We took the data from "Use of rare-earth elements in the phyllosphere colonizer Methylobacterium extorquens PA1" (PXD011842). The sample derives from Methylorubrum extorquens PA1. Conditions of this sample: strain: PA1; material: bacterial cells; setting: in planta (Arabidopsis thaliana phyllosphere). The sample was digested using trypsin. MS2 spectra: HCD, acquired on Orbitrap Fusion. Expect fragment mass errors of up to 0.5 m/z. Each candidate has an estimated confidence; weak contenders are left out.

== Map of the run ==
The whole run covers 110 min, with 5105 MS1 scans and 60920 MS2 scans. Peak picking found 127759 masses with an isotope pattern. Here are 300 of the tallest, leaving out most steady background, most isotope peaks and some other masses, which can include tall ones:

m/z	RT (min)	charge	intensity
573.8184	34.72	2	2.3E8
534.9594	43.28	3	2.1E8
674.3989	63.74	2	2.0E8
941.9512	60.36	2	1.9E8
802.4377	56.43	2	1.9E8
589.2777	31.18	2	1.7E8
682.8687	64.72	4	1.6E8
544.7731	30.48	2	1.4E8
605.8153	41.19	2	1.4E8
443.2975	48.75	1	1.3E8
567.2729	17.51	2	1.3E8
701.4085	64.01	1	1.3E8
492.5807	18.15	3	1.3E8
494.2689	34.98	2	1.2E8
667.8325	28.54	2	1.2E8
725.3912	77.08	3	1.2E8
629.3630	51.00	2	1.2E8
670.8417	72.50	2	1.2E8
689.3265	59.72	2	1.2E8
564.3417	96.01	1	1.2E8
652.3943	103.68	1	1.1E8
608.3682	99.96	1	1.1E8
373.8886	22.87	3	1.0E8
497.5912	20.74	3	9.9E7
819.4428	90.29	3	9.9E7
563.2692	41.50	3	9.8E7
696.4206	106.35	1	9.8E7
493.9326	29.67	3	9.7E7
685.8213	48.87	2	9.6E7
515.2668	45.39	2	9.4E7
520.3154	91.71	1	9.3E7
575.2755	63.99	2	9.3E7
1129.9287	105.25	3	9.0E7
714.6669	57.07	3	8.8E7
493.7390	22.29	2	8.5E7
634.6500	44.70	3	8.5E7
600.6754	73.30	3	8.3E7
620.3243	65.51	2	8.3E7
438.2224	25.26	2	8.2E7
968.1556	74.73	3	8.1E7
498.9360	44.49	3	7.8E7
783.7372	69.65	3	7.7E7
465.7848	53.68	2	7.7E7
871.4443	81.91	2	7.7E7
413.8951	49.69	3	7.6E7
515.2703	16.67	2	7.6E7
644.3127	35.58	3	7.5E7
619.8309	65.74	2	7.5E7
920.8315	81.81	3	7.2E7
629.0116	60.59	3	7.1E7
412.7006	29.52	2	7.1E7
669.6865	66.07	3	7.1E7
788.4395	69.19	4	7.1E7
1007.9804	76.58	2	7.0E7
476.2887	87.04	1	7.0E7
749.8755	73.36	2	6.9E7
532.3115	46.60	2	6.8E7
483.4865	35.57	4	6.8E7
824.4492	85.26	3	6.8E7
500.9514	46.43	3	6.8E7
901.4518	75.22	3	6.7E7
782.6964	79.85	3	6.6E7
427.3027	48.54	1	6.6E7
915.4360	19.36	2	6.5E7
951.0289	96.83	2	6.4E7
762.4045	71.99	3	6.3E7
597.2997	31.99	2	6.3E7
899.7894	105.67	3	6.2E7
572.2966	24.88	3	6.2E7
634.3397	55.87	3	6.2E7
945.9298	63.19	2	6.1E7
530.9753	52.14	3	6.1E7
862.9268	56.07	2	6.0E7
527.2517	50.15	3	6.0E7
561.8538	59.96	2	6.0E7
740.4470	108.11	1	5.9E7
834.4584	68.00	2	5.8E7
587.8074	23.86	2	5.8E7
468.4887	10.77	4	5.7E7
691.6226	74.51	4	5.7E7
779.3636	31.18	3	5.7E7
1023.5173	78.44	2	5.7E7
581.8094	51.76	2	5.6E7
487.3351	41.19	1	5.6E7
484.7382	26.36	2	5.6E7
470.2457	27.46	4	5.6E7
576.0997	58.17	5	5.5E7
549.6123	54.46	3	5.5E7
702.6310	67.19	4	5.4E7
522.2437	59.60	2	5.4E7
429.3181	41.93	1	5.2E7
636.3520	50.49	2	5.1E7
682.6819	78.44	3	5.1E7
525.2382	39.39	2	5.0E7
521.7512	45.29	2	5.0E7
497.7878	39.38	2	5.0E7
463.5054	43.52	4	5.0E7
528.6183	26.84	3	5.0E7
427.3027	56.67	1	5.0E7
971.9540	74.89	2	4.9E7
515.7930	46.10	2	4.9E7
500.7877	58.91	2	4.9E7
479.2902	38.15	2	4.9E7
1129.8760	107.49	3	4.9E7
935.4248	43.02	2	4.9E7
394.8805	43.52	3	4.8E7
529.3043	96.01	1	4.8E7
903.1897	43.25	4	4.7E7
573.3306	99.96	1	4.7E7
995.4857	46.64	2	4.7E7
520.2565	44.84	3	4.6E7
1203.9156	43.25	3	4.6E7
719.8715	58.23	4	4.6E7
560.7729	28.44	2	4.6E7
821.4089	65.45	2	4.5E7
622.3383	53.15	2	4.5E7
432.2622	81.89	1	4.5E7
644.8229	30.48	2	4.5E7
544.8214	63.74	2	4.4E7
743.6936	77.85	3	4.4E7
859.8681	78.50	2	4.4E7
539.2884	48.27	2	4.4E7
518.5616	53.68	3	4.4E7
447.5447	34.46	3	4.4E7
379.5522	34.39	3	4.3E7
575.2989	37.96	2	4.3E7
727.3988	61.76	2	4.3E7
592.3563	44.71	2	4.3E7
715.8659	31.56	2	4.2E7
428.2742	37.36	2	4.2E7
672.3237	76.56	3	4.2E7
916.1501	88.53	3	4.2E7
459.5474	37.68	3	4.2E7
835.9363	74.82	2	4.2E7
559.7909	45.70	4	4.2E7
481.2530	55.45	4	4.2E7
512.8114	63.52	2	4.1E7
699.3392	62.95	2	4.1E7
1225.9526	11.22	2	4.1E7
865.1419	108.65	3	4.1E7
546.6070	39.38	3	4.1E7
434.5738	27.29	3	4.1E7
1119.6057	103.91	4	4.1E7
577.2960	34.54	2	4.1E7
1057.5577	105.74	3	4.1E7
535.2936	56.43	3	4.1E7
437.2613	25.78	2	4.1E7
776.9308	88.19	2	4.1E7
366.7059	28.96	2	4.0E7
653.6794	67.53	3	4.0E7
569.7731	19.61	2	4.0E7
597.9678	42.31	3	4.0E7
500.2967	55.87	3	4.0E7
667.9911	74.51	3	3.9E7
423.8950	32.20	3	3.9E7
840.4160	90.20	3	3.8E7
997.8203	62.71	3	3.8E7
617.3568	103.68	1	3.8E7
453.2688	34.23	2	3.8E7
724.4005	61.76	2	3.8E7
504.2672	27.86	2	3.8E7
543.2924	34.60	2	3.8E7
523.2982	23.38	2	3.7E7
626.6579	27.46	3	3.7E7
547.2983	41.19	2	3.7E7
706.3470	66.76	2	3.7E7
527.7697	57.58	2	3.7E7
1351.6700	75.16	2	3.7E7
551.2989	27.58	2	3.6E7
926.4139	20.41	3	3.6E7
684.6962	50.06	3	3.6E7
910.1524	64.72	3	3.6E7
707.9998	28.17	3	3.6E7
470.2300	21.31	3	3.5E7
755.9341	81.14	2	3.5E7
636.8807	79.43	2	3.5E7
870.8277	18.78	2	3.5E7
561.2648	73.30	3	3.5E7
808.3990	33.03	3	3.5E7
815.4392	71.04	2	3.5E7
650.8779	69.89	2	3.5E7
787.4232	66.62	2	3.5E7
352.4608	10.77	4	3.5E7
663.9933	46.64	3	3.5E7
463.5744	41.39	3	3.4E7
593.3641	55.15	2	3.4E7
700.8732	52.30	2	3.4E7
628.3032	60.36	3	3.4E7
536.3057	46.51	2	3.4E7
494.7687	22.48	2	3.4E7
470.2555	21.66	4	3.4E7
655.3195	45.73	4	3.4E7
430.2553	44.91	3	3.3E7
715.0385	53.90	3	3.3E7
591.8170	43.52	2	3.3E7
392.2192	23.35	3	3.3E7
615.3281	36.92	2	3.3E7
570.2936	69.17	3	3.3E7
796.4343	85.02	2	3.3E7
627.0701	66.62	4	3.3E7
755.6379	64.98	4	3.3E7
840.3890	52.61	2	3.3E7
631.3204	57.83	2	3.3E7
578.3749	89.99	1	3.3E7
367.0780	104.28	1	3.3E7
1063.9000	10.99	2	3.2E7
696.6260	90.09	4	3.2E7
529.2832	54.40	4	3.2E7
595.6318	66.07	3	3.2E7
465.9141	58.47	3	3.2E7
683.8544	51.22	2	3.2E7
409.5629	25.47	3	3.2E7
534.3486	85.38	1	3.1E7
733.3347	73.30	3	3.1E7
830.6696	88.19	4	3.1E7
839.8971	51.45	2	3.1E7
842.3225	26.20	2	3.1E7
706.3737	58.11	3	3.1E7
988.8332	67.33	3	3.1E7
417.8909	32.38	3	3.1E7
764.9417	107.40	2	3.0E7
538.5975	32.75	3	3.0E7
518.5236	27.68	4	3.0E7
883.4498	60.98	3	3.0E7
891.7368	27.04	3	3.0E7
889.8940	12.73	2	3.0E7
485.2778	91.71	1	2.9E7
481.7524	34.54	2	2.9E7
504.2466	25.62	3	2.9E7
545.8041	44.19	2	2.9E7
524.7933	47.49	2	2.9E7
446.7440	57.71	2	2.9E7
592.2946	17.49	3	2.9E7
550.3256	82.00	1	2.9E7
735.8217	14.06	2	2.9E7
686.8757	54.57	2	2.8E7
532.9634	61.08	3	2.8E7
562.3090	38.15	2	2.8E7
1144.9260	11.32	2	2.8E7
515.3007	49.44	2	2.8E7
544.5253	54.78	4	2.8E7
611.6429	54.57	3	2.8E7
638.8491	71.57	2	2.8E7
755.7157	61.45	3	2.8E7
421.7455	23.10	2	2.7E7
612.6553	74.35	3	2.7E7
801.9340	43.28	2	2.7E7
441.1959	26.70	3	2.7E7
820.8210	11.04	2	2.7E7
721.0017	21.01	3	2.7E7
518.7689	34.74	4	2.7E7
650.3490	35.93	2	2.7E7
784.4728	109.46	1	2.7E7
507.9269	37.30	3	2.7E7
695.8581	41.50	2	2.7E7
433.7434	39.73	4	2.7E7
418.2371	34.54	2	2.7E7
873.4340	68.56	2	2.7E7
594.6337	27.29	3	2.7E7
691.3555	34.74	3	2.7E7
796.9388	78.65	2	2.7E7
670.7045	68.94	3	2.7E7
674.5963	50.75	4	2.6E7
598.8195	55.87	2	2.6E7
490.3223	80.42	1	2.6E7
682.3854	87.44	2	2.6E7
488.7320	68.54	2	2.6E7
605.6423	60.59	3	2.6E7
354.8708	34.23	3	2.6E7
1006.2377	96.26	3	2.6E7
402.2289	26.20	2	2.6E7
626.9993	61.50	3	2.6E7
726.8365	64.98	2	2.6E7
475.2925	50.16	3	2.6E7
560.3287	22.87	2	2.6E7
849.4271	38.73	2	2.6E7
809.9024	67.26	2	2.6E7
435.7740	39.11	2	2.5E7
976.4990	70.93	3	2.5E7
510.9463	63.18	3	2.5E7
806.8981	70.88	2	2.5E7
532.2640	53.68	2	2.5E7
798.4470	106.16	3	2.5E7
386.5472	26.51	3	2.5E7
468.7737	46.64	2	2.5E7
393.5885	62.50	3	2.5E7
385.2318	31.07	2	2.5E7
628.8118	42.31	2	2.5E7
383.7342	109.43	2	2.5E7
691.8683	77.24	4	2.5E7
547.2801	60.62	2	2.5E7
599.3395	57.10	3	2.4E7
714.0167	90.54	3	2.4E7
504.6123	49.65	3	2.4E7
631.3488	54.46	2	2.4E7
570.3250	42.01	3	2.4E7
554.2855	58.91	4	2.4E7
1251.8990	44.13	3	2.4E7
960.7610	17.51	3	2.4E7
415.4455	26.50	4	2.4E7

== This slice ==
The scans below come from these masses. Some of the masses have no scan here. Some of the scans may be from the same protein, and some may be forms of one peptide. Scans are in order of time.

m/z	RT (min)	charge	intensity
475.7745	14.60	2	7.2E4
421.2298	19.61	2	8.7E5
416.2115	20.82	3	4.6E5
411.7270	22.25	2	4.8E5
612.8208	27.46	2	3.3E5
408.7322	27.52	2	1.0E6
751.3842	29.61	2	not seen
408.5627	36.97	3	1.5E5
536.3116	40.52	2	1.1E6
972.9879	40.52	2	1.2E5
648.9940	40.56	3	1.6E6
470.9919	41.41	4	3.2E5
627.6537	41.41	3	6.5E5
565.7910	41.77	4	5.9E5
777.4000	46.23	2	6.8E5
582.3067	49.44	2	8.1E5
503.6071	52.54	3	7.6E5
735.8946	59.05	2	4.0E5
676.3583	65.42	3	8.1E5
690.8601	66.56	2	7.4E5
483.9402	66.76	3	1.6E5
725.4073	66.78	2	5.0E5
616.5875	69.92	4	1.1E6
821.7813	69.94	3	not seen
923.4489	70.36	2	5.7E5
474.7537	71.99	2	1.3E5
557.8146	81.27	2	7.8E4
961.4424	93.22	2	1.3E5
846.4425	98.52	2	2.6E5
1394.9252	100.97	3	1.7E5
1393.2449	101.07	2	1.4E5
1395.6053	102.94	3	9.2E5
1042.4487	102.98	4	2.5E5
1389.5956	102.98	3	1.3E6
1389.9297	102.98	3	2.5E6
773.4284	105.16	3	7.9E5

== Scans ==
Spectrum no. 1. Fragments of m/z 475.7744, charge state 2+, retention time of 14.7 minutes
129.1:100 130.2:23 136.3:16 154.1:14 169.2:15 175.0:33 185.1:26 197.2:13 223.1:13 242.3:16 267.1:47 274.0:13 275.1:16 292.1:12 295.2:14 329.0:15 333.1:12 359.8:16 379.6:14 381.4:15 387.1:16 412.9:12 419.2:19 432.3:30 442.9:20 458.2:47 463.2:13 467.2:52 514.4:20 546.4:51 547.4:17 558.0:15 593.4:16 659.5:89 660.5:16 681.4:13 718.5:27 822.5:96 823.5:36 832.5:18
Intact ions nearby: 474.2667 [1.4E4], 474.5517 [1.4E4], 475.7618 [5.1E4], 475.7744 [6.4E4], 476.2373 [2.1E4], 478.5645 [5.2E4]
Best candidate: KYINVASR 0.99
From: PTS fructose transporter subunit IIA (BK022_20445, A0A1S1P2A8, Methylorubrum extorquens)
Explained peaks: 822.5: y7, 659.5: y6, 467.2: precursor-H2O^2, 546.4: y5, 823.5: y7 M+1, 175.0: y1, 432.3: y4, 547.4: y5 M+1, 136.3: immonium Y, 660.5: y6 M+1, 274.0: y5^2, 292.1: b2, 333.1: y3

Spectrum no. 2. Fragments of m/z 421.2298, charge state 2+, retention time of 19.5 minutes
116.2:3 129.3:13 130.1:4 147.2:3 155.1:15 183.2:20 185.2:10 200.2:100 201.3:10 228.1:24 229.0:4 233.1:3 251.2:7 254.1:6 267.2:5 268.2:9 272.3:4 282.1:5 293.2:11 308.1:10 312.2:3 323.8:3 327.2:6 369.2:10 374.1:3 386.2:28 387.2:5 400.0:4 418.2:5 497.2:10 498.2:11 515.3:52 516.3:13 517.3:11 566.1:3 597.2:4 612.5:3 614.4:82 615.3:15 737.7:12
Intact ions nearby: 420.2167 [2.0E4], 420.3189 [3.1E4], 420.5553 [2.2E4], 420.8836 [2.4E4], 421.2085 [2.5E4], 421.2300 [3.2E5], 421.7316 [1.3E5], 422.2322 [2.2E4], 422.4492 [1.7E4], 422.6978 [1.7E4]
Best candidate: NLVENRP 0.99
From: DUF2948 family protein (BK022_14920, A0A1S1P4K1, Methylorubrum extorquens)
Explained peaks: 200.2: a2, 614.4: y5, 515.3: y4, 386.2: y3, 228.1: b2, 615.3: y5 M+1, 516.3: y4 M+1, 498.2: y4-NH3, 369.2: y3-NH3, 497.2: y4-H2O, 254.1: y2-H2O, 327.2: b3, 387.2: y3 M+1, 272.3: y2, 116.2: y1

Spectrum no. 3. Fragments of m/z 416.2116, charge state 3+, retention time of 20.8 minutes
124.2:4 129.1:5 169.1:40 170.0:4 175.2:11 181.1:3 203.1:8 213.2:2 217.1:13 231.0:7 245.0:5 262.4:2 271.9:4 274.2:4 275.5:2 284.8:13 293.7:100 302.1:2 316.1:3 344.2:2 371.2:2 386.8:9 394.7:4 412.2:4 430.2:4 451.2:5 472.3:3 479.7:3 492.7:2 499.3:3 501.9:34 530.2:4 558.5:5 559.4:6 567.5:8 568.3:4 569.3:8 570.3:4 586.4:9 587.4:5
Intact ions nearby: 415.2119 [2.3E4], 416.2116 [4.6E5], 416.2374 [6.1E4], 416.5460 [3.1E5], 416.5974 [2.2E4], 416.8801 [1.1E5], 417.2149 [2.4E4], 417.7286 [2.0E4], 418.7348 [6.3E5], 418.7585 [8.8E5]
Best candidate: LMTEADPTGRR 0.99
From: dTDP-glucose 4,6-dehydratase (TK0001_2648, A0A2N9AQ30, Methylorubrum extorquens)
Explained peaks: 293.7: y5^2, 501.9: y9^2, 284.8: y5-H2O^2, 217.1: a2, 175.2: y1, 586.4: y5, 386.8: y7^2, 567.5: y10^2, 451.2: y8^2, 587.4: y5 M+1

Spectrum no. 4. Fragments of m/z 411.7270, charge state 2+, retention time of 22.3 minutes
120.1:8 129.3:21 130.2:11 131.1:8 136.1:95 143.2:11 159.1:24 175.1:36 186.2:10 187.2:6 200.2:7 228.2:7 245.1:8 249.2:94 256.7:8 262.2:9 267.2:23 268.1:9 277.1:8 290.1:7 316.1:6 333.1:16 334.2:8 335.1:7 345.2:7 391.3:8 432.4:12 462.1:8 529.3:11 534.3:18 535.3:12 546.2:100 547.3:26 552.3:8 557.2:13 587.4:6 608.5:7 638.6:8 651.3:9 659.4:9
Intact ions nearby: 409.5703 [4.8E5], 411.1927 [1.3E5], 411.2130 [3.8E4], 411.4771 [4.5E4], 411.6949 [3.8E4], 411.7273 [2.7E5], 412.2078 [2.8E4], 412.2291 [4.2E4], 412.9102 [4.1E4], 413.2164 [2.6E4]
Against scan 1, the neutral mass is about 128.09 Da lighter. Recurring here: that scan's y1, y3, y5 and y6.
Best candidate: YINVASR 0.95
From: PTS fructose transporter subunit IIA (BK022_20445, A0A1S1P2A8, Methylorubrum extorquens)
Explained peaks: 546.2: y5, 249.2: a2, 175.1: y1, 547.3: y5 M+1, 333.1: y3, 262.2: y2, 659.4: y6, 391.3: b3, 277.1: b2, 245.1: y2-NH3, 316.1: y3-NH3

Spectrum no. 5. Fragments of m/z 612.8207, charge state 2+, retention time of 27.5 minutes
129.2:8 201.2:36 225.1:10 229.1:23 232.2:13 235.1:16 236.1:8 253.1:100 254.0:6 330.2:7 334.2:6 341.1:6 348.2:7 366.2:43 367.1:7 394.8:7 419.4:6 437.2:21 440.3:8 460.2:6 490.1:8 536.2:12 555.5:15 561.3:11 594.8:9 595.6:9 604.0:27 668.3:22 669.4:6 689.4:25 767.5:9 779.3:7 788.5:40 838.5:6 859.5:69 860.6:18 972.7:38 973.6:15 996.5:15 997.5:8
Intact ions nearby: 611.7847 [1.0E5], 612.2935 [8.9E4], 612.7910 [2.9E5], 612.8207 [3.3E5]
Best candidate: DHLAVQTVEGR 0.99
From: Kelch repeat-containing protein (KEC54_03155, A0AAX3WIG0, Methylorubrum extorquens)
Explained peaks: 253.1: b2, 859.5: y8, 366.2: b3, 788.5: y7, 972.7: y9, 604.0: precursor-H2O^2, 689.4: y6, 437.2: b4, 860.6: y8 M+1, 235.1: b2-H2O, 555.5: y10^2, 973.6: y9 M+1, 232.2: y2, 536.2: b5, 561.3: y5, 225.1: a2, 348.2: b3-H2O, 367.1: b3 M+1, 394.8: y7^2, 419.4: b4-H2O, 460.2: y4

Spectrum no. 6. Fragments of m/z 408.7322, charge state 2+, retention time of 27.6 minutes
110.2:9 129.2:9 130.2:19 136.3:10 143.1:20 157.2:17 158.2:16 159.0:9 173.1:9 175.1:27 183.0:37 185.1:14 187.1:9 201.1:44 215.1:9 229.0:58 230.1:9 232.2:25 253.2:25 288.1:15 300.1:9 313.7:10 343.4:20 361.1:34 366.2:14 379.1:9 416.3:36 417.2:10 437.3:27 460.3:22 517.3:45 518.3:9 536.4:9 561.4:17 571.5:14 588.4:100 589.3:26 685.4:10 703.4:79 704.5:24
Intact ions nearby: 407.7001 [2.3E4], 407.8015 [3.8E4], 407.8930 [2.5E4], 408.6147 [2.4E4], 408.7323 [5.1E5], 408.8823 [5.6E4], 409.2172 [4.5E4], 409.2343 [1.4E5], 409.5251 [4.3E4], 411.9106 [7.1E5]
Best candidate: IDATGAIR 0.99
From: 23S rRNA (Guanosine(2251)-2'-O)-methyltransferase RlmB (rlmB, A0AAX3WI13, Methylorubrum extorquens)
Explained peaks: 588.4: y6, 703.4: y7, 229.0: b2, 517.3: y5, 201.1: a2, 416.3: y4, 175.1: y1, 589.3: y6 M+1, 704.5: y7 M+1, 288.1: y2, 685.4: y7-H2O, 417.2: y4 M+1, 300.1: b3, 518.3: y5 M+1

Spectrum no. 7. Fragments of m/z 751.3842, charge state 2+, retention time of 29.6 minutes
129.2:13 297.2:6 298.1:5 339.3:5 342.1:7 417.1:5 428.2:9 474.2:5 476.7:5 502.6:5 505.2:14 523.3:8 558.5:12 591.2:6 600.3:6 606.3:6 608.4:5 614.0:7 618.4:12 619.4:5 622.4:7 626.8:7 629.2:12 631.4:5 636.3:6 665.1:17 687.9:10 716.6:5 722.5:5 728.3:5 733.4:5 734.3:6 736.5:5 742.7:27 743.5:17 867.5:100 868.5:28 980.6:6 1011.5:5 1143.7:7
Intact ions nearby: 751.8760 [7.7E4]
Best candidate: no reliable match

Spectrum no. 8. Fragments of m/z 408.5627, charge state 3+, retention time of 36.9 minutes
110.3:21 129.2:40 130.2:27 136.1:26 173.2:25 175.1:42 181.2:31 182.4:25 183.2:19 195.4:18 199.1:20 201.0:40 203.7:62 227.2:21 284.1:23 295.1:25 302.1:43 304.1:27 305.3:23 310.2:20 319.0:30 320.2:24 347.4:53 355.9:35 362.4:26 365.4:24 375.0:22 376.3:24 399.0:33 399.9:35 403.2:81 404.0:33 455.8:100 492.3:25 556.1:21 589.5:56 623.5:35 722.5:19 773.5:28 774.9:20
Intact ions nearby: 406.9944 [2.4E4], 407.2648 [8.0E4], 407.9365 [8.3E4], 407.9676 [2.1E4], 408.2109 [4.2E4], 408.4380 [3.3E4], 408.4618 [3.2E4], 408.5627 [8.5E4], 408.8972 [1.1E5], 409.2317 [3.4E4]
Best candidate: LSIHGDVVVER 0.99
From: 23S rRNA (Uracil-5-)-methyltransferase (rumA, A0A2N9AK84, Methylorubrum extorquens)
Explained peaks: 455.8: y8^2, 403.2: y3, 175.1: y1, 201.0: b2, 623.5: b6, 773.5: y7, 304.1: y2, 173.2: a2, 556.1: y10^2, 110.3: immonium H, 722.5: b7

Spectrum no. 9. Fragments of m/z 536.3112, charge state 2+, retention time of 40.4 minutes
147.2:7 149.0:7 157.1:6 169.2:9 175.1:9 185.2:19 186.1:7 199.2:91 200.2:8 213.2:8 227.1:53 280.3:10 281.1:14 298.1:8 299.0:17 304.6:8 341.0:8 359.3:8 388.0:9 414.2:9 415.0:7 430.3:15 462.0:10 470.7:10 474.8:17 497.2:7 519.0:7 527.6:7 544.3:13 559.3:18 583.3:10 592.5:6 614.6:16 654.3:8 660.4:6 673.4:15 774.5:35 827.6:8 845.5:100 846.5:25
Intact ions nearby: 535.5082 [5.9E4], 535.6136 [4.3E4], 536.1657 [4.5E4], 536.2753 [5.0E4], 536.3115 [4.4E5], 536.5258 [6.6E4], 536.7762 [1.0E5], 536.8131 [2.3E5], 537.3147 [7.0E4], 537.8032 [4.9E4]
Best candidate: LLATENALAR 0.99
From: 23S rRNA (Guanosine(2251)-2'-O)-methyltransferase RlmB (rlmB, A0AAX3WI13, Methylorubrum extorquens)
Explained peaks: 845.5: y8, 199.2: a2, 227.1: b2, 774.5: y7, 846.5: y8 M+1, 430.3: y4, 673.4: y6, 544.3: y5, 280.3: b3-H2O, 388.0: y7^2, 175.1: y1, 298.1: b3, 827.6: y8-H2O, 359.3: y3, 157.1: y1-H2O

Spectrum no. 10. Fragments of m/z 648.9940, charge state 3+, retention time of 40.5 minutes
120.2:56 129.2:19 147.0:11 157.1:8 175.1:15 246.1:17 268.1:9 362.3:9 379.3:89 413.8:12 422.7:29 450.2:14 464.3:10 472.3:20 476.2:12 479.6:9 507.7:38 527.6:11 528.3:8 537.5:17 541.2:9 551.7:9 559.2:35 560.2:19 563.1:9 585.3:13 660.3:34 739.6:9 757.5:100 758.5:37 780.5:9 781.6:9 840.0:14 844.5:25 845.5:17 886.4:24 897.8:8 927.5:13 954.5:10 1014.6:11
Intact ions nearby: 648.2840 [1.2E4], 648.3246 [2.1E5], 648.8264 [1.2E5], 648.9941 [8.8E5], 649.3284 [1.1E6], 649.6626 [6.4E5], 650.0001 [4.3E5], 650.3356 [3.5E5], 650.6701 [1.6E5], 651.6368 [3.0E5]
Best candidate: SSPLKAEPSGFSPTSPEAR 0.99
From: S49 family peptidase (BK022_08455, A0A1S1P7E6, Methylorubrum extorquens)
Explained peaks: 757.5: y7, 379.3: y7^2, 120.2: immonium F, 758.5: y7 M+1, 559.2: y5, 660.3: y6, 422.7: y8^2, 844.5: y8, 886.4: y17^2 or b18^2, 472.3: y4, 845.5: y8 M+1, 246.1: y2, 175.1: y1 or b2, 147.0: a2, 954.5: b10, 551.7: b11^2, 541.2: y5-H2O, 157.1: b2-H2O or y1-H2O

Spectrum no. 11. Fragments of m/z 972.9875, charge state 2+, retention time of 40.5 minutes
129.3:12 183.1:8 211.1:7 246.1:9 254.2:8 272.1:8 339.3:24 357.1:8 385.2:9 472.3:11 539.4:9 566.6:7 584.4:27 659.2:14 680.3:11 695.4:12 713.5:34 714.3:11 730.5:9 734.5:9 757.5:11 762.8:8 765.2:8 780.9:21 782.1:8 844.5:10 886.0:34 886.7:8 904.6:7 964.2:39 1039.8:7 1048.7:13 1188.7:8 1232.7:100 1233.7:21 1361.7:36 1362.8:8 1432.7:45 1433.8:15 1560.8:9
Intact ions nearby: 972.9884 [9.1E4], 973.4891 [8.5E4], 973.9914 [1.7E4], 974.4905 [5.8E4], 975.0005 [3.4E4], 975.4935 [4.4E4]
The same neutral mass as scan 10, in a different charge state and at about the same time. Shared peaks include that scan's y2, y4, y7 and y8.
Best candidate: SSPLKAEPSGFSPTSPEAR 0.99
From: S49 family peptidase (BK022_08455, A0A1S1P7E6, Methylorubrum extorquens)
Explained peaks: 1232.7: y12, 1432.7: y14, 964.2: precursor-H2O^2, 1361.7: y13, 713.5: b7, 886.0: y17^2 or b18^2, 584.4: b6, 780.9: y15^2, 1233.7: y12 M+1, 1433.8: y14 M+1, 1048.7: y10, 695.4: b7-H2O, 472.3: y4, 757.5: y7, 714.3: b7 M+1, 844.5: y8, 385.2: b4, 246.1: y2, 1560.8: y15, 254.2: b3-H2O, 1362.8: y13 M+1, 272.1: b3, 1188.7: b12, 566.6: b6-H2O

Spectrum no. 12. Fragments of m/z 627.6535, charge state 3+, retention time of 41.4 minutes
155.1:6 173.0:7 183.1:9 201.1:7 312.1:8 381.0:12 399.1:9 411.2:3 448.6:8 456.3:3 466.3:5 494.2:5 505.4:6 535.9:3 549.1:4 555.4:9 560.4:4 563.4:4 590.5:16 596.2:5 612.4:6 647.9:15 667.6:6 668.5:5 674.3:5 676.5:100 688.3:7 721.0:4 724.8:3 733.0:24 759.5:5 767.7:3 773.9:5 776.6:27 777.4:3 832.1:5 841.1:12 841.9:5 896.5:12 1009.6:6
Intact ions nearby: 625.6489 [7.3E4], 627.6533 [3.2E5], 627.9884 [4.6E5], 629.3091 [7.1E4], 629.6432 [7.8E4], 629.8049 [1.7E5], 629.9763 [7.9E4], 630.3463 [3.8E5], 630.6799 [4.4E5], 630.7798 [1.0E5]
Best candidate: EAESLGDAVLHAQEAGRK 0.99
From: PTS fructose transporter subunit IIA (BK022_20445, A0A1S1P2A8, Methylorubrum extorquens)
Explained peaks: 676.5: y13^2, 776.6: y15^2, 733.0: y14^2, 590.5: y11^2, 647.9: y12^2, 896.5: y8, 841.1: y16^2, 183.1: b2-H2O, 399.1: b4-H2O, 448.6: y8^2, 312.1: b3-H2O, 688.3: y6, 173.0: a2, 201.1: b2, 1009.6: y9, 505.4: y9^2, 759.5: y7, 674.3: a7, 560.4: y5

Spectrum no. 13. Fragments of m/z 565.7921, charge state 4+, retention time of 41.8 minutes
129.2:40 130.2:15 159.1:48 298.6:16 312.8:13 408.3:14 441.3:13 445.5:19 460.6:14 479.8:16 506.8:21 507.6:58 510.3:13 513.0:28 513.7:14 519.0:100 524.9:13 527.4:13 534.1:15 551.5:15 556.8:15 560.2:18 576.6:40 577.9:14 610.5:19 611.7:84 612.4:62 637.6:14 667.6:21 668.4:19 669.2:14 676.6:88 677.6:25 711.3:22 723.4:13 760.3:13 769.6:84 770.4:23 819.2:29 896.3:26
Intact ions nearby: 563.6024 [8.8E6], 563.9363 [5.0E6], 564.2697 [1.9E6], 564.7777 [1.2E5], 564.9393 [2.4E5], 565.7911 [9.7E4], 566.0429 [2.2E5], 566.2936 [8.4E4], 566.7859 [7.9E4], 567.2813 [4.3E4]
Best candidate: LKDLGPVWEADGRPDHEAVR 0.99
From: DUF2948 family protein (BK022_14920, A0A1S1P4K1, Methylorubrum extorquens)
Explained peaks: 519.0: y9^2, 676.6: y12^2, 611.7: y11^2, 769.6: y13^2, 159.1: immonium W, 576.6: y10^2, 819.2: y14^2, 896.3: y16^2, 408.3: y11^3, 527.4: b5, 723.4: b7, 510.3: b5-NH3, 312.8: b6^2

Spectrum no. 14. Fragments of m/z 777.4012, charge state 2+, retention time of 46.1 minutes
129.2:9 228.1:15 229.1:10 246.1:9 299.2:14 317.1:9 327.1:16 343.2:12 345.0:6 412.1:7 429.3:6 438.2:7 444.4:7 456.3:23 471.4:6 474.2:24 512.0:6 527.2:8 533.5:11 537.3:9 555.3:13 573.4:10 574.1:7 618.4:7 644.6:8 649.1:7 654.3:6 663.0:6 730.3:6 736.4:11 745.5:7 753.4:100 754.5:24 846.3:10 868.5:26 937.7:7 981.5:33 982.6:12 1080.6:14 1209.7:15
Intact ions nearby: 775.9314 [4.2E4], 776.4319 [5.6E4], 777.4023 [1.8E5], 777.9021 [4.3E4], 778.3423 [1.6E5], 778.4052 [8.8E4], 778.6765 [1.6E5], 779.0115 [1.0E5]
Best candidate: SGTVEVLDPNGAAPAR 0.90
From: Kelch repeat-containing protein (KEC54_03155, A0AAX3WIG0, Methylorubrum extorquens)
Explained peaks: 753.4: y8, 981.5: y10, 868.5: y9, 754.5: y8 M+1, 474.2: b5, 456.3: b5-H2O, 327.1: b4-H2O, 1209.7: y12, 228.1: b3-H2O, 1080.6: y11, 555.3: b6-H2O, 343.2: y3, 982.6: y10 M+1, 736.4: y8-NH3, 573.4: b6, 317.1: a4, 246.1: b3 or y2

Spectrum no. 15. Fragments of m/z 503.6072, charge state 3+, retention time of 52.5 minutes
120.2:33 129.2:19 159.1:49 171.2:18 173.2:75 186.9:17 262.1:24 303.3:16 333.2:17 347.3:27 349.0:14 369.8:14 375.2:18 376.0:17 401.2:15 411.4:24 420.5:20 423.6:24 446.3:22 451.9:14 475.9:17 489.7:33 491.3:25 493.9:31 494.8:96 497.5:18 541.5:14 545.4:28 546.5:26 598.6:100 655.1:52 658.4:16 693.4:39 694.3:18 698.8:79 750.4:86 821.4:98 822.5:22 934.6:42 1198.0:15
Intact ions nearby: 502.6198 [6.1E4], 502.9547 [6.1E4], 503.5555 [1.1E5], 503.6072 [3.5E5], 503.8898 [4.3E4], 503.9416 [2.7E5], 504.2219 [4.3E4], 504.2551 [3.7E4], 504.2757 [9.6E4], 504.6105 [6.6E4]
Best candidate: ISIGGFIAGSDSTRK 0.99
From: S49 family peptidase (BK022_08455, A0A1S1P7E6, Methylorubrum extorquens)
Explained peaks: 598.6: y12^2, 821.4: y8, 750.4: y7, 698.8: y14^2, 173.2: a2, 655.1: y13^2, 934.6: y9, 693.4: y6, 120.2: immonium F, 347.3: y6^2, 491.3: y4, 411.4: y8^2, 822.5: y8 M+1, 129.2: y1-H2O, 694.3: y6 M+1, 303.3: y2, 541.5: y10^2

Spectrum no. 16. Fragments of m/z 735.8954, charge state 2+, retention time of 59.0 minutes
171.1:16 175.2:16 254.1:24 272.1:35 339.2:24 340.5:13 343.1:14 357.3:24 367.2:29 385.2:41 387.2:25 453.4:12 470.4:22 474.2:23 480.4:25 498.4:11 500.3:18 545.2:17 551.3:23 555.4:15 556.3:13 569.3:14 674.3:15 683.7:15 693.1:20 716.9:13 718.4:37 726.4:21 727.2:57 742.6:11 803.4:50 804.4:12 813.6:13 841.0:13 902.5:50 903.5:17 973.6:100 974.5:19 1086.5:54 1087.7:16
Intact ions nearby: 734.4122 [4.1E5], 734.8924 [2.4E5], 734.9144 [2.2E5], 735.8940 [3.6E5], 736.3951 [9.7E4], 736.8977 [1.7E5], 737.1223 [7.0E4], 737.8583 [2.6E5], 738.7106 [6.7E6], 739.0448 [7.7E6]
Best candidate: IGTLIAVEEASPDR 0.99
From: 23S rRNA (Uracil-5-)-methyltransferase (rumA, A0A2N9AK84, Methylorubrum extorquens)
Explained peaks: 973.6: y9, 727.2: precursor-H2O^2, 1086.5: y10, 803.4: y7, 902.5: y8, 385.2: b4, 272.1: b3, 367.2: b4-H2O, 480.4: b5-H2O, 387.2: y3, 254.1: b3-H2O, 357.3: a4, 551.3: b6-H2O, 474.2: y4, 470.4: a5, 974.5: y9 M+1, 545.2: y5, 903.5: y8 M+1, 1087.7: y10 M+1, 175.2: y1, 171.1: b2, 674.3: y6, 569.3: b6, 804.4: y7 M+1, 498.4: b5

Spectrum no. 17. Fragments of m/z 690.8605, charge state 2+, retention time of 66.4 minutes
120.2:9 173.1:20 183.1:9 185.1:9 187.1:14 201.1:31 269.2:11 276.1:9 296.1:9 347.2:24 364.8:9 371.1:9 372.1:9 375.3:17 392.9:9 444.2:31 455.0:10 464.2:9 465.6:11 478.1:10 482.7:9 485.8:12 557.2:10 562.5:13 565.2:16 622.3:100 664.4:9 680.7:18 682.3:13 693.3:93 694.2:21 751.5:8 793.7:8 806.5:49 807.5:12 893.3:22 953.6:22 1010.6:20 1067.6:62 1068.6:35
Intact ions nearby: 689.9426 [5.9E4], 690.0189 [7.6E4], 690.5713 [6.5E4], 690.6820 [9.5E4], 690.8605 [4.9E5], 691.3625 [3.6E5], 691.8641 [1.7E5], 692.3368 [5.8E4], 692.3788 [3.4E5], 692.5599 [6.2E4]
Compared with scan 15, this peptide measures about 128.09 Da lighter. Shifted by that mass, divided by the ion's charge: scan 15's y6 to 565.2 (y5 here), y7 to 622.3 (y6 here), y8 to 693.3 (y7 here), y8^2 to 347.2 (y7^2 here), y9 to 806.5 (y8 here).
Best candidate: ISIGGFIAGSDSTR 0.99
From: S49 family peptidase (BK022_08455, A0A1S1P7E6, Methylorubrum extorquens)
Explained peaks: 622.3: y6, 693.3: y7, 1067.6: y11, 806.5: y8, 1068.6: y11 M+1, 201.1: b2, 347.2: y7^2, 953.6: y9, 694.2: y7 M+1, 1010.6: y10, 173.1: a2, 565.2: y5, 807.5: y8 M+1, 183.1: b2-H2O, 371.1: b4, 276.1: y2, 120.2: immonium F

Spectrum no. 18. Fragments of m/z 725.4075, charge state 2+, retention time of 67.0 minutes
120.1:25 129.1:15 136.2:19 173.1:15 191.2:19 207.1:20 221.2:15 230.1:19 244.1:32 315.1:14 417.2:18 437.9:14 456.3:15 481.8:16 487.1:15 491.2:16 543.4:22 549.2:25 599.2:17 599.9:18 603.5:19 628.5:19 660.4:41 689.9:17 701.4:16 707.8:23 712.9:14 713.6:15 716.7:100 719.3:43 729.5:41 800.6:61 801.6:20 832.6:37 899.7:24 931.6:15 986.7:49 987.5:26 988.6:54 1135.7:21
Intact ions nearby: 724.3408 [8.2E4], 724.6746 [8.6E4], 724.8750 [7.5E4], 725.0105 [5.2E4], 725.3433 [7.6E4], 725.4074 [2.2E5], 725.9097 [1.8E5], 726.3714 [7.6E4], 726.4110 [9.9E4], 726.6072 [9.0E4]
Best candidate: TAAAFGVTAIVTTAR 0.99
From: 23S rRNA (Guanosine(2251)-2'-O)-methyltransferase RlmB (rlmB, A0AAX3WI13, Methylorubrum extorquens)
Explained peaks: 716.7: precursor-H2O^2, 988.6: y10, 719.3: b8, 660.4: y6, 832.6: y8, 244.1: b3, 120.1: immonium F, 1135.7: y11, 491.2: a6, 701.4: b8-H2O, 173.1: b2, 931.6: y9, 315.1: b4

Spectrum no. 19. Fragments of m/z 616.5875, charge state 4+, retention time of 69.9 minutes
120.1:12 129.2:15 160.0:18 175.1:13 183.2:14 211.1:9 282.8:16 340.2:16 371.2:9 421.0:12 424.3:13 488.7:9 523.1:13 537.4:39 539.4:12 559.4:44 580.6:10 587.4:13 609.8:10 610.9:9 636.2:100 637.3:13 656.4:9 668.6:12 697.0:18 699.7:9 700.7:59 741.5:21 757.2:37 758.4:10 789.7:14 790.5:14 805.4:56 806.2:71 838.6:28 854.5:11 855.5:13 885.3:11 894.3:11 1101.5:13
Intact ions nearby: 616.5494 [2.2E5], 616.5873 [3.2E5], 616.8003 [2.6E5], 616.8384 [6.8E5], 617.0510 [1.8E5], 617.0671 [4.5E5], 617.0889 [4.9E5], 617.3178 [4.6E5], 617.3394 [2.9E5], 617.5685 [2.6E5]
Best candidate: LKEAGIELPIEPEMVRPSAIDR 0.90
From: 23S rRNA (Guanosine(2251)-2'-O)-methyltransferase RlmB (rlmB, A0AAX3WI13, Methylorubrum extorquens)
Explained peaks: 636.2: y11^2, 700.7: y12^2, 805.4: y14^2, 537.4: y14^3, 757.2: y13^2, 741.5: b7 or y20^3, 424.3: b4-H2O or y11^3, 175.1: y1, 587.4: y10^2, 523.1: y9^2, 854.5: b8, 371.2: b3 or b7^2

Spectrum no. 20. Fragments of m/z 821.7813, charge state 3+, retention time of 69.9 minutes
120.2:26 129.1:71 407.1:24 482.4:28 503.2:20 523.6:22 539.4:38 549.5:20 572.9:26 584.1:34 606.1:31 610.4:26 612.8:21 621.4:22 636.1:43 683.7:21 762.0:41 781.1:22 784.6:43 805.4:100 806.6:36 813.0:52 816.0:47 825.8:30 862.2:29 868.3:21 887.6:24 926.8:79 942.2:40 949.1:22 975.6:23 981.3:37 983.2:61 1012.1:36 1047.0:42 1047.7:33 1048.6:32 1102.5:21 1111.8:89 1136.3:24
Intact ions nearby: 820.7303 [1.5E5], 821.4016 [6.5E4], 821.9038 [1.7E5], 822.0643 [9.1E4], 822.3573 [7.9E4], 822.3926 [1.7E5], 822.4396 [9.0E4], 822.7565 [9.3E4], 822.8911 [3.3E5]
Best candidate: LKEAGIELPIEPEMVRPSAIDR 0.90
From: 23S rRNA (Guanosine(2251)-2'-O)-methyltransferase RlmB (rlmB, A0AAX3WI13, Methylorubrum extorquens)
Explained peaks: 805.4: y14^2, 1111.8: y20^2, 926.8: y16^2, 983.2: y17^2, 816.0: precursor-H2O^3, 636.1: y11^2, 1047.0: y19^2, 825.8: b15^2, 862.2: y15^2, 482.4: b5-NH3, 1136.3: b21-H2O^2, 1102.5: y20-H2O^2

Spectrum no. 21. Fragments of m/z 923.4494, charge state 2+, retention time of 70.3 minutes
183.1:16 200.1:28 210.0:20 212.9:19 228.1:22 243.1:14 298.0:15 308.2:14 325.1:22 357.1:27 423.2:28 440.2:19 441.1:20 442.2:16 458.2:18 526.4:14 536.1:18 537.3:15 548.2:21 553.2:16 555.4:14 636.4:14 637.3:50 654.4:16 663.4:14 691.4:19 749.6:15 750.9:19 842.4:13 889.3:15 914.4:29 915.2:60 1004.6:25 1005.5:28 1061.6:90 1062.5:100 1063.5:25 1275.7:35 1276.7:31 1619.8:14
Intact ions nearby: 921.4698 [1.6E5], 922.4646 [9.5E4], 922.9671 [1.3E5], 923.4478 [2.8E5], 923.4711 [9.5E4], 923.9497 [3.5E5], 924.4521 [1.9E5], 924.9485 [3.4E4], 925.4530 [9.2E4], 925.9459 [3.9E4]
Best candidate: QVETITIGPEDDMELR 0.99
From: PTS fructose transporter subunit IIA (BK022_20445, A0A1S1P2A8, Methylorubrum extorquens)
Explained peaks: 1061.6: y9, 1275.7: y11, 1276.7: y11 M+1, 914.4: precursor-H2O^2, 200.1: a2, 357.1: b3, 1004.6: y8, 228.1: b2, 548.2: y4, 210.0: b2-H2O, 441.1: b4-NH3, 440.2: b4-H2O, 458.2: b4, 553.2: b5-H2O, 654.4: b6-H2O, 889.3: y7-H2O, 663.4: y5, 842.4: b8

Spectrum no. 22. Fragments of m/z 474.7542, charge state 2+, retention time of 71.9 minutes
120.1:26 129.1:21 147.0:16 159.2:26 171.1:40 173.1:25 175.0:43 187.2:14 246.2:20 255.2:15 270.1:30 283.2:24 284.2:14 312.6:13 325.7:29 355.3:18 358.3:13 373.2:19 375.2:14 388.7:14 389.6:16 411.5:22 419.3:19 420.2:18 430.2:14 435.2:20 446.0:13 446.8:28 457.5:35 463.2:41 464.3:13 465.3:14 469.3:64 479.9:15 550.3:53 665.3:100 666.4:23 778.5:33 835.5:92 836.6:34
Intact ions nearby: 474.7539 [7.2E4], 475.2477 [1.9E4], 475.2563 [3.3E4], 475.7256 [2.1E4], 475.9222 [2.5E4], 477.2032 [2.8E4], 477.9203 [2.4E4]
Best candidate: LGLDMMLR 0.99
From: Glutamate--cysteine ligase (KEC54_04505, A0AAX3WH24, Methylorubrum extorquens)
Explained peaks: 665.3: y5, 835.5: y7, 550.3: y4, 175.0: y1, 171.1: b2, 836.6: y7 M+1, 778.5: y6, 666.4: y5 M+1, 419.3: y3

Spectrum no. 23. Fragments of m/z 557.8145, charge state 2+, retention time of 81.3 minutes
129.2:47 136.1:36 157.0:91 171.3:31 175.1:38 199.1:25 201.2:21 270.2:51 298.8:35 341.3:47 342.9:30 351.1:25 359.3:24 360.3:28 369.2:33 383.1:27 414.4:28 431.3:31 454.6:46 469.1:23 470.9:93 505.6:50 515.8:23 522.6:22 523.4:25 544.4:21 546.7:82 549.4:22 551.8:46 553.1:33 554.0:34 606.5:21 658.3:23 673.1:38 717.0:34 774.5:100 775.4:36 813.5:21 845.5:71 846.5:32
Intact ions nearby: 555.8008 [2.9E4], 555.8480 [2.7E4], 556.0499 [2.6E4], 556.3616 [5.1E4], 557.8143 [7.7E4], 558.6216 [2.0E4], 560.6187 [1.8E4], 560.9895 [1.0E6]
Compared with scan 9, the neutral mass is about 43.01 Da heavier. Recurring here: scan 9's y1, y3, y5, y6, y7 and y8. Shifted by that mass: that scan's b2 to 270.2, b3 to 341.3.
Best candidate: [Carbamyl]-LLATENALAR 0.90
From: 23S rRNA (Guanosine(2251)-2'-O)-methyltransferase RlmB (rlmB, A0AAX3WI13, Methylorubrum extorquens)
Explained peaks: 774.5: y7, 157.0: b1, 845.5: y8, 270.2: b2, 129.2: a1, 341.3: b3, 673.1: y6, 175.1: y1, 775.4: y7 M+1, 846.5: y8 M+1, 414.4: a4 or y8-H2O^2, 359.3: y3, 544.4: y5

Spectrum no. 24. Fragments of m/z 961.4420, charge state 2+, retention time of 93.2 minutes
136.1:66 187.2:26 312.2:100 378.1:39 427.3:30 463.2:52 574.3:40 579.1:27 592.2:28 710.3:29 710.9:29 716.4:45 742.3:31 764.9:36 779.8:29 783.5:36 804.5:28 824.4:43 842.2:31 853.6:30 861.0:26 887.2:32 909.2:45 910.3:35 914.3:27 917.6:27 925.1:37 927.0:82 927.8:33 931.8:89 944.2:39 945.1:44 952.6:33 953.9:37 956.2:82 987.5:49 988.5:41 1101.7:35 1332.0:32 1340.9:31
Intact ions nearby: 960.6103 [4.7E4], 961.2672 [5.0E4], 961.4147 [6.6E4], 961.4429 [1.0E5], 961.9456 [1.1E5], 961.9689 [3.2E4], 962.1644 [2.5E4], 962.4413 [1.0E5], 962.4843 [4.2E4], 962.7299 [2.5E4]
Best candidate: no peptide assigned

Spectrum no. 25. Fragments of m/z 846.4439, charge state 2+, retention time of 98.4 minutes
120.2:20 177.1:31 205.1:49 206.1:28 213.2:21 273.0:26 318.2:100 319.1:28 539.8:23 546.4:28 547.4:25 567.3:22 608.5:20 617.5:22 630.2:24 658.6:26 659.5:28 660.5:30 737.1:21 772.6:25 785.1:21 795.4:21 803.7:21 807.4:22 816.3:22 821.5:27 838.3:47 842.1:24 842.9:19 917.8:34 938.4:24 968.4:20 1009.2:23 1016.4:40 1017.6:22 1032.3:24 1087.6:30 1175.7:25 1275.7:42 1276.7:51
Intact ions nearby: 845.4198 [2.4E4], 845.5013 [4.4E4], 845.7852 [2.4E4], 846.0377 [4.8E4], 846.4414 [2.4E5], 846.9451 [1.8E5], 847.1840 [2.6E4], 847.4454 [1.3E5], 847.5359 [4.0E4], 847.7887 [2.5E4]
Best candidate: GFLVTSADELINWAR 0.99
From: NADH-quinone oxidoreductase subunit B (nuoB, A9W1N2, Methylorubrum extorquens)
Explained peaks: 318.2: b3, 205.1: b2, 1275.7: y11, 1016.4: y8, 177.1: a2, 1087.6: y9, 659.5: y5, 546.4: y4, 772.6: y6, 120.2: immonium F

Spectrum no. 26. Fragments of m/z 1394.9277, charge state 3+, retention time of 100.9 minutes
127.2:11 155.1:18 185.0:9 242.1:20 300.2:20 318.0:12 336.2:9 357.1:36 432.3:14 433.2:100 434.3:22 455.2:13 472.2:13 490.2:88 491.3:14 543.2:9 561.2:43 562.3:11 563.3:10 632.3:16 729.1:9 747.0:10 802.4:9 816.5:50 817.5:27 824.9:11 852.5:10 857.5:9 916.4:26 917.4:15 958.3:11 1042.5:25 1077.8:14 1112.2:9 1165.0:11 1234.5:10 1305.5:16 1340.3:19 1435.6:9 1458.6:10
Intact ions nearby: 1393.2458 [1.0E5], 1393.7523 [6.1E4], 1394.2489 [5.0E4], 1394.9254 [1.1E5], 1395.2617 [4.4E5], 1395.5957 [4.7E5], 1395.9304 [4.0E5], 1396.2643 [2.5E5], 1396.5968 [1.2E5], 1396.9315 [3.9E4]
Best candidate: AM[Oxidation]GRPDSANPYEAGSQESLDWLEGFTADEPEPSAAGPSDD 0.90
From: Uncharacterized protein (KEC54_25740, A0A2N9AJB1, Methylorubrum extorquens)
Explained peaks: 433.2: y4, 490.2: y5, 816.5: y9, 561.2: y6, 357.1: b7-H2O^2, 817.5: y9 M+1, 916.4: b9, 1042.5: y11, 434.3: y4 M+1, 632.3: y7, 1305.5: b12, 917.4: b9 M+1, 491.3: y5 M+1, 432.3: b4, 472.2: y5-H2O, 562.3: y6 M+1, 824.9: b16^2, 1458.6: y15, 543.2: y6-H2O, 802.4: b8, 336.2: y3

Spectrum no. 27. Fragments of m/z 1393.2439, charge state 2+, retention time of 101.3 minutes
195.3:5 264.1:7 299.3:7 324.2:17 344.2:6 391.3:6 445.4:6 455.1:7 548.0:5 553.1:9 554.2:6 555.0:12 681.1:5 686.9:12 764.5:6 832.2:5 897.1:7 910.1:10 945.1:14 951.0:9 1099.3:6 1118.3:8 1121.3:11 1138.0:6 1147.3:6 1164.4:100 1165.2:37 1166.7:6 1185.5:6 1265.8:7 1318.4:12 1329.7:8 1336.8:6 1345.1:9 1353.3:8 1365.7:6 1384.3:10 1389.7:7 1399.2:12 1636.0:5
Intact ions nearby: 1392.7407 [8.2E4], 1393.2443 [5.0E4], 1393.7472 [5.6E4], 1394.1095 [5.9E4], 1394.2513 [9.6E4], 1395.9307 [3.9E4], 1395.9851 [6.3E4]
Best candidate: unassigned

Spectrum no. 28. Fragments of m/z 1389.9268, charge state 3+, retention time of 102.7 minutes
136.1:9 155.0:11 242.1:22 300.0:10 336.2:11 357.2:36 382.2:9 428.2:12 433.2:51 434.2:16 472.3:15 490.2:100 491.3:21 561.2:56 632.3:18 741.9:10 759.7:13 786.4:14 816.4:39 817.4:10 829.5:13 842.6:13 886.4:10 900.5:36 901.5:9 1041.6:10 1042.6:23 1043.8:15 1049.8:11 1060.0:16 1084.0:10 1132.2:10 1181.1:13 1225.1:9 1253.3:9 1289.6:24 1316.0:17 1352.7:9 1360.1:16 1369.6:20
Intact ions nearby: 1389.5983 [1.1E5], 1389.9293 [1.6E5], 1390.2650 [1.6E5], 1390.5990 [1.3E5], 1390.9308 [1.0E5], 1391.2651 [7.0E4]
Best candidate: AMGRPDSANPYEAGSQESLDWLEGFTADEPEPSAAGPSDD isolated at M+1 0.80; else AMGRPDSANPYEAGSQ[Deamidated]ESLDWLEGFTADEPEPSAAGPSDD 0.05
The extra dalton could be deamidation or an isotope peak.
From: Uncharacterized protein (KEC54_25740, A0A2N9AJB1, Methylorubrum extorquens)
Explained peaks, taking the likeliest candidate: 490.2: y5, 561.2: y6, 433.2: y4, 816.4: y9, 900.5: b9, 1289.6: b12, 1042.6: y11, 242.1: b3-H2O, 491.3: y5 M+1, 632.3: y7, 434.2: y4 M+1, 786.4: b8, 336.2: y3, 1132.2: b21^2, 817.4: y9 M+1, 1253.3: b23^2, 136.1: immonium Y, 901.5: b9 M+1

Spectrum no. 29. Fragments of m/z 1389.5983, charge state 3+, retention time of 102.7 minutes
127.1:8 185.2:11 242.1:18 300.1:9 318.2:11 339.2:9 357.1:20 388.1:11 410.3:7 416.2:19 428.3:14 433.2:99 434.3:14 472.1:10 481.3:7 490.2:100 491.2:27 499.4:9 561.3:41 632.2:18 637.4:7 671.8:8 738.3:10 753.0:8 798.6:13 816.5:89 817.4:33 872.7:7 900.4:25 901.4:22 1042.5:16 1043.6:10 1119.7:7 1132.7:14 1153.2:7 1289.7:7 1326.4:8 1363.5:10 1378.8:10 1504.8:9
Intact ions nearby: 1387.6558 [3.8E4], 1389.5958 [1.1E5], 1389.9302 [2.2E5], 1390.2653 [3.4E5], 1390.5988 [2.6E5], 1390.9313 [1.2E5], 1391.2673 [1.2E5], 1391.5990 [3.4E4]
Against scan 26, the neutral mass is about 15.99 Da lighter. Recurring here: scan 26's y4, y5, y6, y7, y9 and y11. Shifted by that mass: that scan's b4 to 416.2, b9 to 900.4, b12 to 1289.7.
Best candidate: AMGRPDSANPYEAGSQESLDWLEGFTADEPEPSAAGPSDD 0.90
From: Uncharacterized protein (KEC54_25740, A0A2N9AJB1, Methylorubrum extorquens)
Explained peaks: 490.2: y5, 433.2: y4, 816.5: y9, 561.3: y6, 817.4: y9 M+1, 491.2: y5 M+1, 900.4: b9, 416.2: b4, 632.2: y7, 242.1: b3-H2O, 1042.5: y11, 434.3: y4 M+1, 318.2: y3-H2O, 1043.6: y11 M+1, 499.4: b10^2, 753.0: b15^2, 1289.7: b12

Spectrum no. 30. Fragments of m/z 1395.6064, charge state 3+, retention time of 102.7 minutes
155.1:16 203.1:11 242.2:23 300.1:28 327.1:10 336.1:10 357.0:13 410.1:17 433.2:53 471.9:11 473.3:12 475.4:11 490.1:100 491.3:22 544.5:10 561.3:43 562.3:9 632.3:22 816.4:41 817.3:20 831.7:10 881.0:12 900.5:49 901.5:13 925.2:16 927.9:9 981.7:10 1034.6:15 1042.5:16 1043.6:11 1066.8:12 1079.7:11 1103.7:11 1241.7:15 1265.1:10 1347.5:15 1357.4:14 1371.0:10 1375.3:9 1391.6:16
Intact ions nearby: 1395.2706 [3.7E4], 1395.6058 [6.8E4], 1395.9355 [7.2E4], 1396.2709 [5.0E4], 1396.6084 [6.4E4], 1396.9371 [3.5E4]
Best candidate: AMGRPDSANPYEAGSQESLDW[Oxidation]LEGFTADEPEPSAAGPSDD isolated at M+2 0.45; else AM[Oxidation]GRPDSANPYEAGSQESLDWLEGFTADEPEPSAAGPSDD isolated at M+2 0.35
The fragments leave the site open.
From: Uncharacterized protein (KEC54_25740, A0A2N9AJB1, Methylorubrum extorquens)
Explained peaks, taking the likeliest candidate: 490.1: y5, 433.2: y4, 900.5: b9, 561.3: y6, 816.4: y9, 242.2: b3-H2O, 491.3: y5 M+1, 632.3: y7, 817.3: y9 M+1, 1042.5: y11, 925.2: b18^2, 901.5: b9 M+1, 1043.6: y11 M+1, 203.1: b2, 336.1: y3, 981.7: b19^2, 562.3: y6 M+1

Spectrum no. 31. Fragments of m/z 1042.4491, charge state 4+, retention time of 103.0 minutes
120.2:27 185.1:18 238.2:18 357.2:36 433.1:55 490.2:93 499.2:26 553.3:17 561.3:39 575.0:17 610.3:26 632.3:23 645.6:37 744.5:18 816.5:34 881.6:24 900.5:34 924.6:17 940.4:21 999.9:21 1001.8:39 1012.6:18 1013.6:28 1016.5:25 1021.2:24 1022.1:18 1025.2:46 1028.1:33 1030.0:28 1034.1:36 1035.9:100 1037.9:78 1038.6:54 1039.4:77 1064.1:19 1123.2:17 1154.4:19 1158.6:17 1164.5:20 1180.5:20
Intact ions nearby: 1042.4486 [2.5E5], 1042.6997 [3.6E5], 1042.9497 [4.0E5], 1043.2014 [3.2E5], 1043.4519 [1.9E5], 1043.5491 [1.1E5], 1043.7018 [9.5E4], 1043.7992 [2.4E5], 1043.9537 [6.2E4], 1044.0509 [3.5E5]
The same neutral mass as scan 29, in a different charge state and at about the same time. Recurring here: scan 29's b9, b10^2, y4, y5, y6, y7 and y9.
Best candidate: AMGRPDSANPYEAGSQESLDWLEGFTADEPEPSAAGPSDD 0.90
From: Uncharacterized protein (KEC54_25740, A0A2N9AJB1, Methylorubrum extorquens)
Explained peaks: 490.2: y5, 1039.4: b20^2, 433.1: y4, 561.3: y6, 645.6: b12^2, 900.5: b9, 816.5: y9, 1030.0: b20-H2O^2, 120.2: immonium F, 610.3: b6-H2O, 499.2: b10^2, 881.6: b17^2, 632.3: y7, 185.1: b2-H2O, 1123.2: b21-H2O^2

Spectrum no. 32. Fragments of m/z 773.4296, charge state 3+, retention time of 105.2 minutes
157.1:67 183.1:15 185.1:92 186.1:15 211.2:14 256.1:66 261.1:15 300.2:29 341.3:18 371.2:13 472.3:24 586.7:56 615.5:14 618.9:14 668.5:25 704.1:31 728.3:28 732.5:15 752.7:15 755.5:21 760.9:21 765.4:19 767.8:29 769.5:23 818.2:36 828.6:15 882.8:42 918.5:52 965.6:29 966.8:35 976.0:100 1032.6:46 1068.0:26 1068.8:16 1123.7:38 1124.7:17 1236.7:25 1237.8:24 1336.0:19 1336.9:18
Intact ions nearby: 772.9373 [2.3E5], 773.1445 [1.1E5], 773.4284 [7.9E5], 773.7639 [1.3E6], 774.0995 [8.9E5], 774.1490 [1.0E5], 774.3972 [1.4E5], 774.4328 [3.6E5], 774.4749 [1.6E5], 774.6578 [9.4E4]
Best candidate: LAALDAEDLAVISAHLQDAILR 0.99
From: DUF2948 family protein (BK022_14920, A0A1S1P4K1, Methylorubrum extorquens)
Explained peaks: 976.0: y18^2, 185.1: b2, 157.1: a2 or y1-H2O, 256.1: b3, 882.8: y16^2, 1123.7: y10, 818.2: y15^2, 704.1: y13^2, 767.8: precursor-H2O^3, 965.6: y8, 1068.0: y20^2, 668.5: y12^2 or b14-H2O^2, 1236.7: y11, 472.3: y4, 760.9: y14^2, 1336.0: y12, 1336.9: y12 M+1, 341.3: a4, 1124.7: y10 M+1, 828.6: y7, 618.9: y11^2

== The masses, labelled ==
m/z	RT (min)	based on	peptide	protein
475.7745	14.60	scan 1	KYINVASR	PTS fructose transporter subunit IIA (A0A1S1P2A8)
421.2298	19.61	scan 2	NLVENRP	DUF2948 family protein (A0A1S1P4K1)
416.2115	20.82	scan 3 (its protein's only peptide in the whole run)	LMTEADPTGRR	dTDP-glucose 4,6-dehydratase (A0A2N9AQ30) (rests on one peptide)
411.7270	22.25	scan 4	YINVASR	PTS fructose transporter subunit IIA (A0A1S1P2A8)
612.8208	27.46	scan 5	DHLAVQTVEGR	Kelch repeat-containing protein (A0AAX3WIG0)
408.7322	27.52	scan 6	IDATGAIR	rlmB
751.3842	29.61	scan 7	unlabelled	-
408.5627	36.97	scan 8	LSIHGDVVVER	rumA
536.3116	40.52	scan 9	LLATENALAR	rlmB
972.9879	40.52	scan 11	SSPLKAEPSGFSPTSPEAR	S49 family peptidase (A0A1S1P7E6)
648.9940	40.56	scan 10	SSPLKAEPSGFSPTSPEAR	S49 family peptidase (A0A1S1P7E6)
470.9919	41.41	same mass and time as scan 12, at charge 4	EAESLGDAVLHAQEAGRK	PTS fructose transporter subunit IIA (A0A1S1P2A8)
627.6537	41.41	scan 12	EAESLGDAVLHAQEAGRK	PTS fructose transporter subunit IIA (A0A1S1P2A8)
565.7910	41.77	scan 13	LKDLGPVWEADGRPDHEAVR	DUF2948 family protein (A0A1S1P4K1)
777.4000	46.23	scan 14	SGTVEVLDPNGAAPAR	Kelch repeat-containing protein (A0AAX3WIG0)
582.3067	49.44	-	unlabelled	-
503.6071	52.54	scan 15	ISIGGFIAGSDSTRK	S49 family peptidase (A0A1S1P7E6)
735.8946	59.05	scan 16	IGTLIAVEEASPDR	rumA
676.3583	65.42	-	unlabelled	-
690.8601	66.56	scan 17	ISIGGFIAGSDSTR	S49 family peptidase (A0A1S1P7E6)
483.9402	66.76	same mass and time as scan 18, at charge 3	TAAAFGVTAIVTTAR	rlmB
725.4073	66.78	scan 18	TAAAFGVTAIVTTAR	rlmB
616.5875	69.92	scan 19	LKEAGIELPIEPEMVRPSAIDR	rlmB
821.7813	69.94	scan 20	LKEAGIELPIEPEMVRPSAIDR	rlmB
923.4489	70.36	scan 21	QVETITIGPEDDMELR	PTS fructose transporter subunit IIA (A0A1S1P2A8)
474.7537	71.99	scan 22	LGLDMMLR	Glutamate--cysteine ligase (A0AAX3WH24)
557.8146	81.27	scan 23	[Carbamyl]-LLATENALAR	rlmB
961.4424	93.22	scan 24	unlabelled	-
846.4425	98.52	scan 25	GFLVTSADELINWAR	nuoB
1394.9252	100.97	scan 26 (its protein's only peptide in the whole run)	AM[Oxidation]GRPDSANPYEAGSQESLDWLEGFTADEPEPSAAGPSDD	Uncharacterized protein (A0A2N9AJB1) (rests on one peptide)
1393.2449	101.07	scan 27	unlabelled	-
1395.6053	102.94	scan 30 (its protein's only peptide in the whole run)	AMGRPDSANPYEAGSQESLDW[Oxidation]LEGFTADEPEPSAAGPSDD isolated at M+2 (site uncertain)	Uncharacterized protein (A0A2N9AJB1) (rests on one peptide)
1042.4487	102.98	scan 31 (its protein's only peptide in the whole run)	AMGRPDSANPYEAGSQESLDWLEGFTADEPEPSAAGPSDD	Uncharacterized protein (A0A2N9AJB1) (rests on one peptide)
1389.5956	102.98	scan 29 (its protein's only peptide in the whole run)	AMGRPDSANPYEAGSQESLDWLEGFTADEPEPSAAGPSDD	Uncharacterized protein (A0A2N9AJB1) (rests on one peptide)
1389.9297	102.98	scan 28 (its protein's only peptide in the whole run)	AMGRPDSANPYEAGSQESLDWLEGFTADEPEPSAAGPSDD isolated at M+1 (uncertain)	Uncharacterized protein (A0A2N9AJB1) (rests on one peptide)
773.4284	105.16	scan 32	LAALDAEDLAVISAHLQDAILR	DUF2948 family protein (A0A1S1P4K1)

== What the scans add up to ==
- Scans 1, 4, 12 and 21: 4 peptides of PTS fructose transporter subunit IIA (BK022_20445, A0A1S1P2A8, Methylorubrum extorquens). These scans cover residues 29-44 and 104-128 of its 133 residues.
- Scans 2, 13 and 32: 3 peptides of DUF2948 family protein (BK022_14920, A0A1S1P4K1, Methylorubrum extorquens). These scans cover residues 6-27 and 125-151 of its 151 residues.
- Scans 5 and 14: 2 peptides of Kelch repeat-containing protein (KEC54_03155, A0AAX3WIG0, Methylorubrum extorquens). These scans cover residues 184-194 and 306-321 of its 321 residues.
- Scans 6, 9, 18, 19, 20 and 23: 4 peptides of 23S rRNA (Guanosine(2251)-2'-O)-methyltransferase RlmB (rlmB, A0AAX3WI13, Methylorubrum extorquens). These scans cover residues 56-87, 137-151 and 238-245 of its 268 residues.
- Scans 8 and 16: 2 peptides of 23S rRNA (Uracil-5-)-methyltransferase (rumA, A0A2N9AK84, Methylorubrum extorquens). These scans cover residues 49-62 and 219-229 of its 431 residues.
- Scans 10, 11, 15 and 17: 3 peptides of S49 family peptidase (BK022_08455, A0A1S1P7E6, Methylorubrum extorquens). These scans cover residues 58-72 and 174-192 of its 321 residues.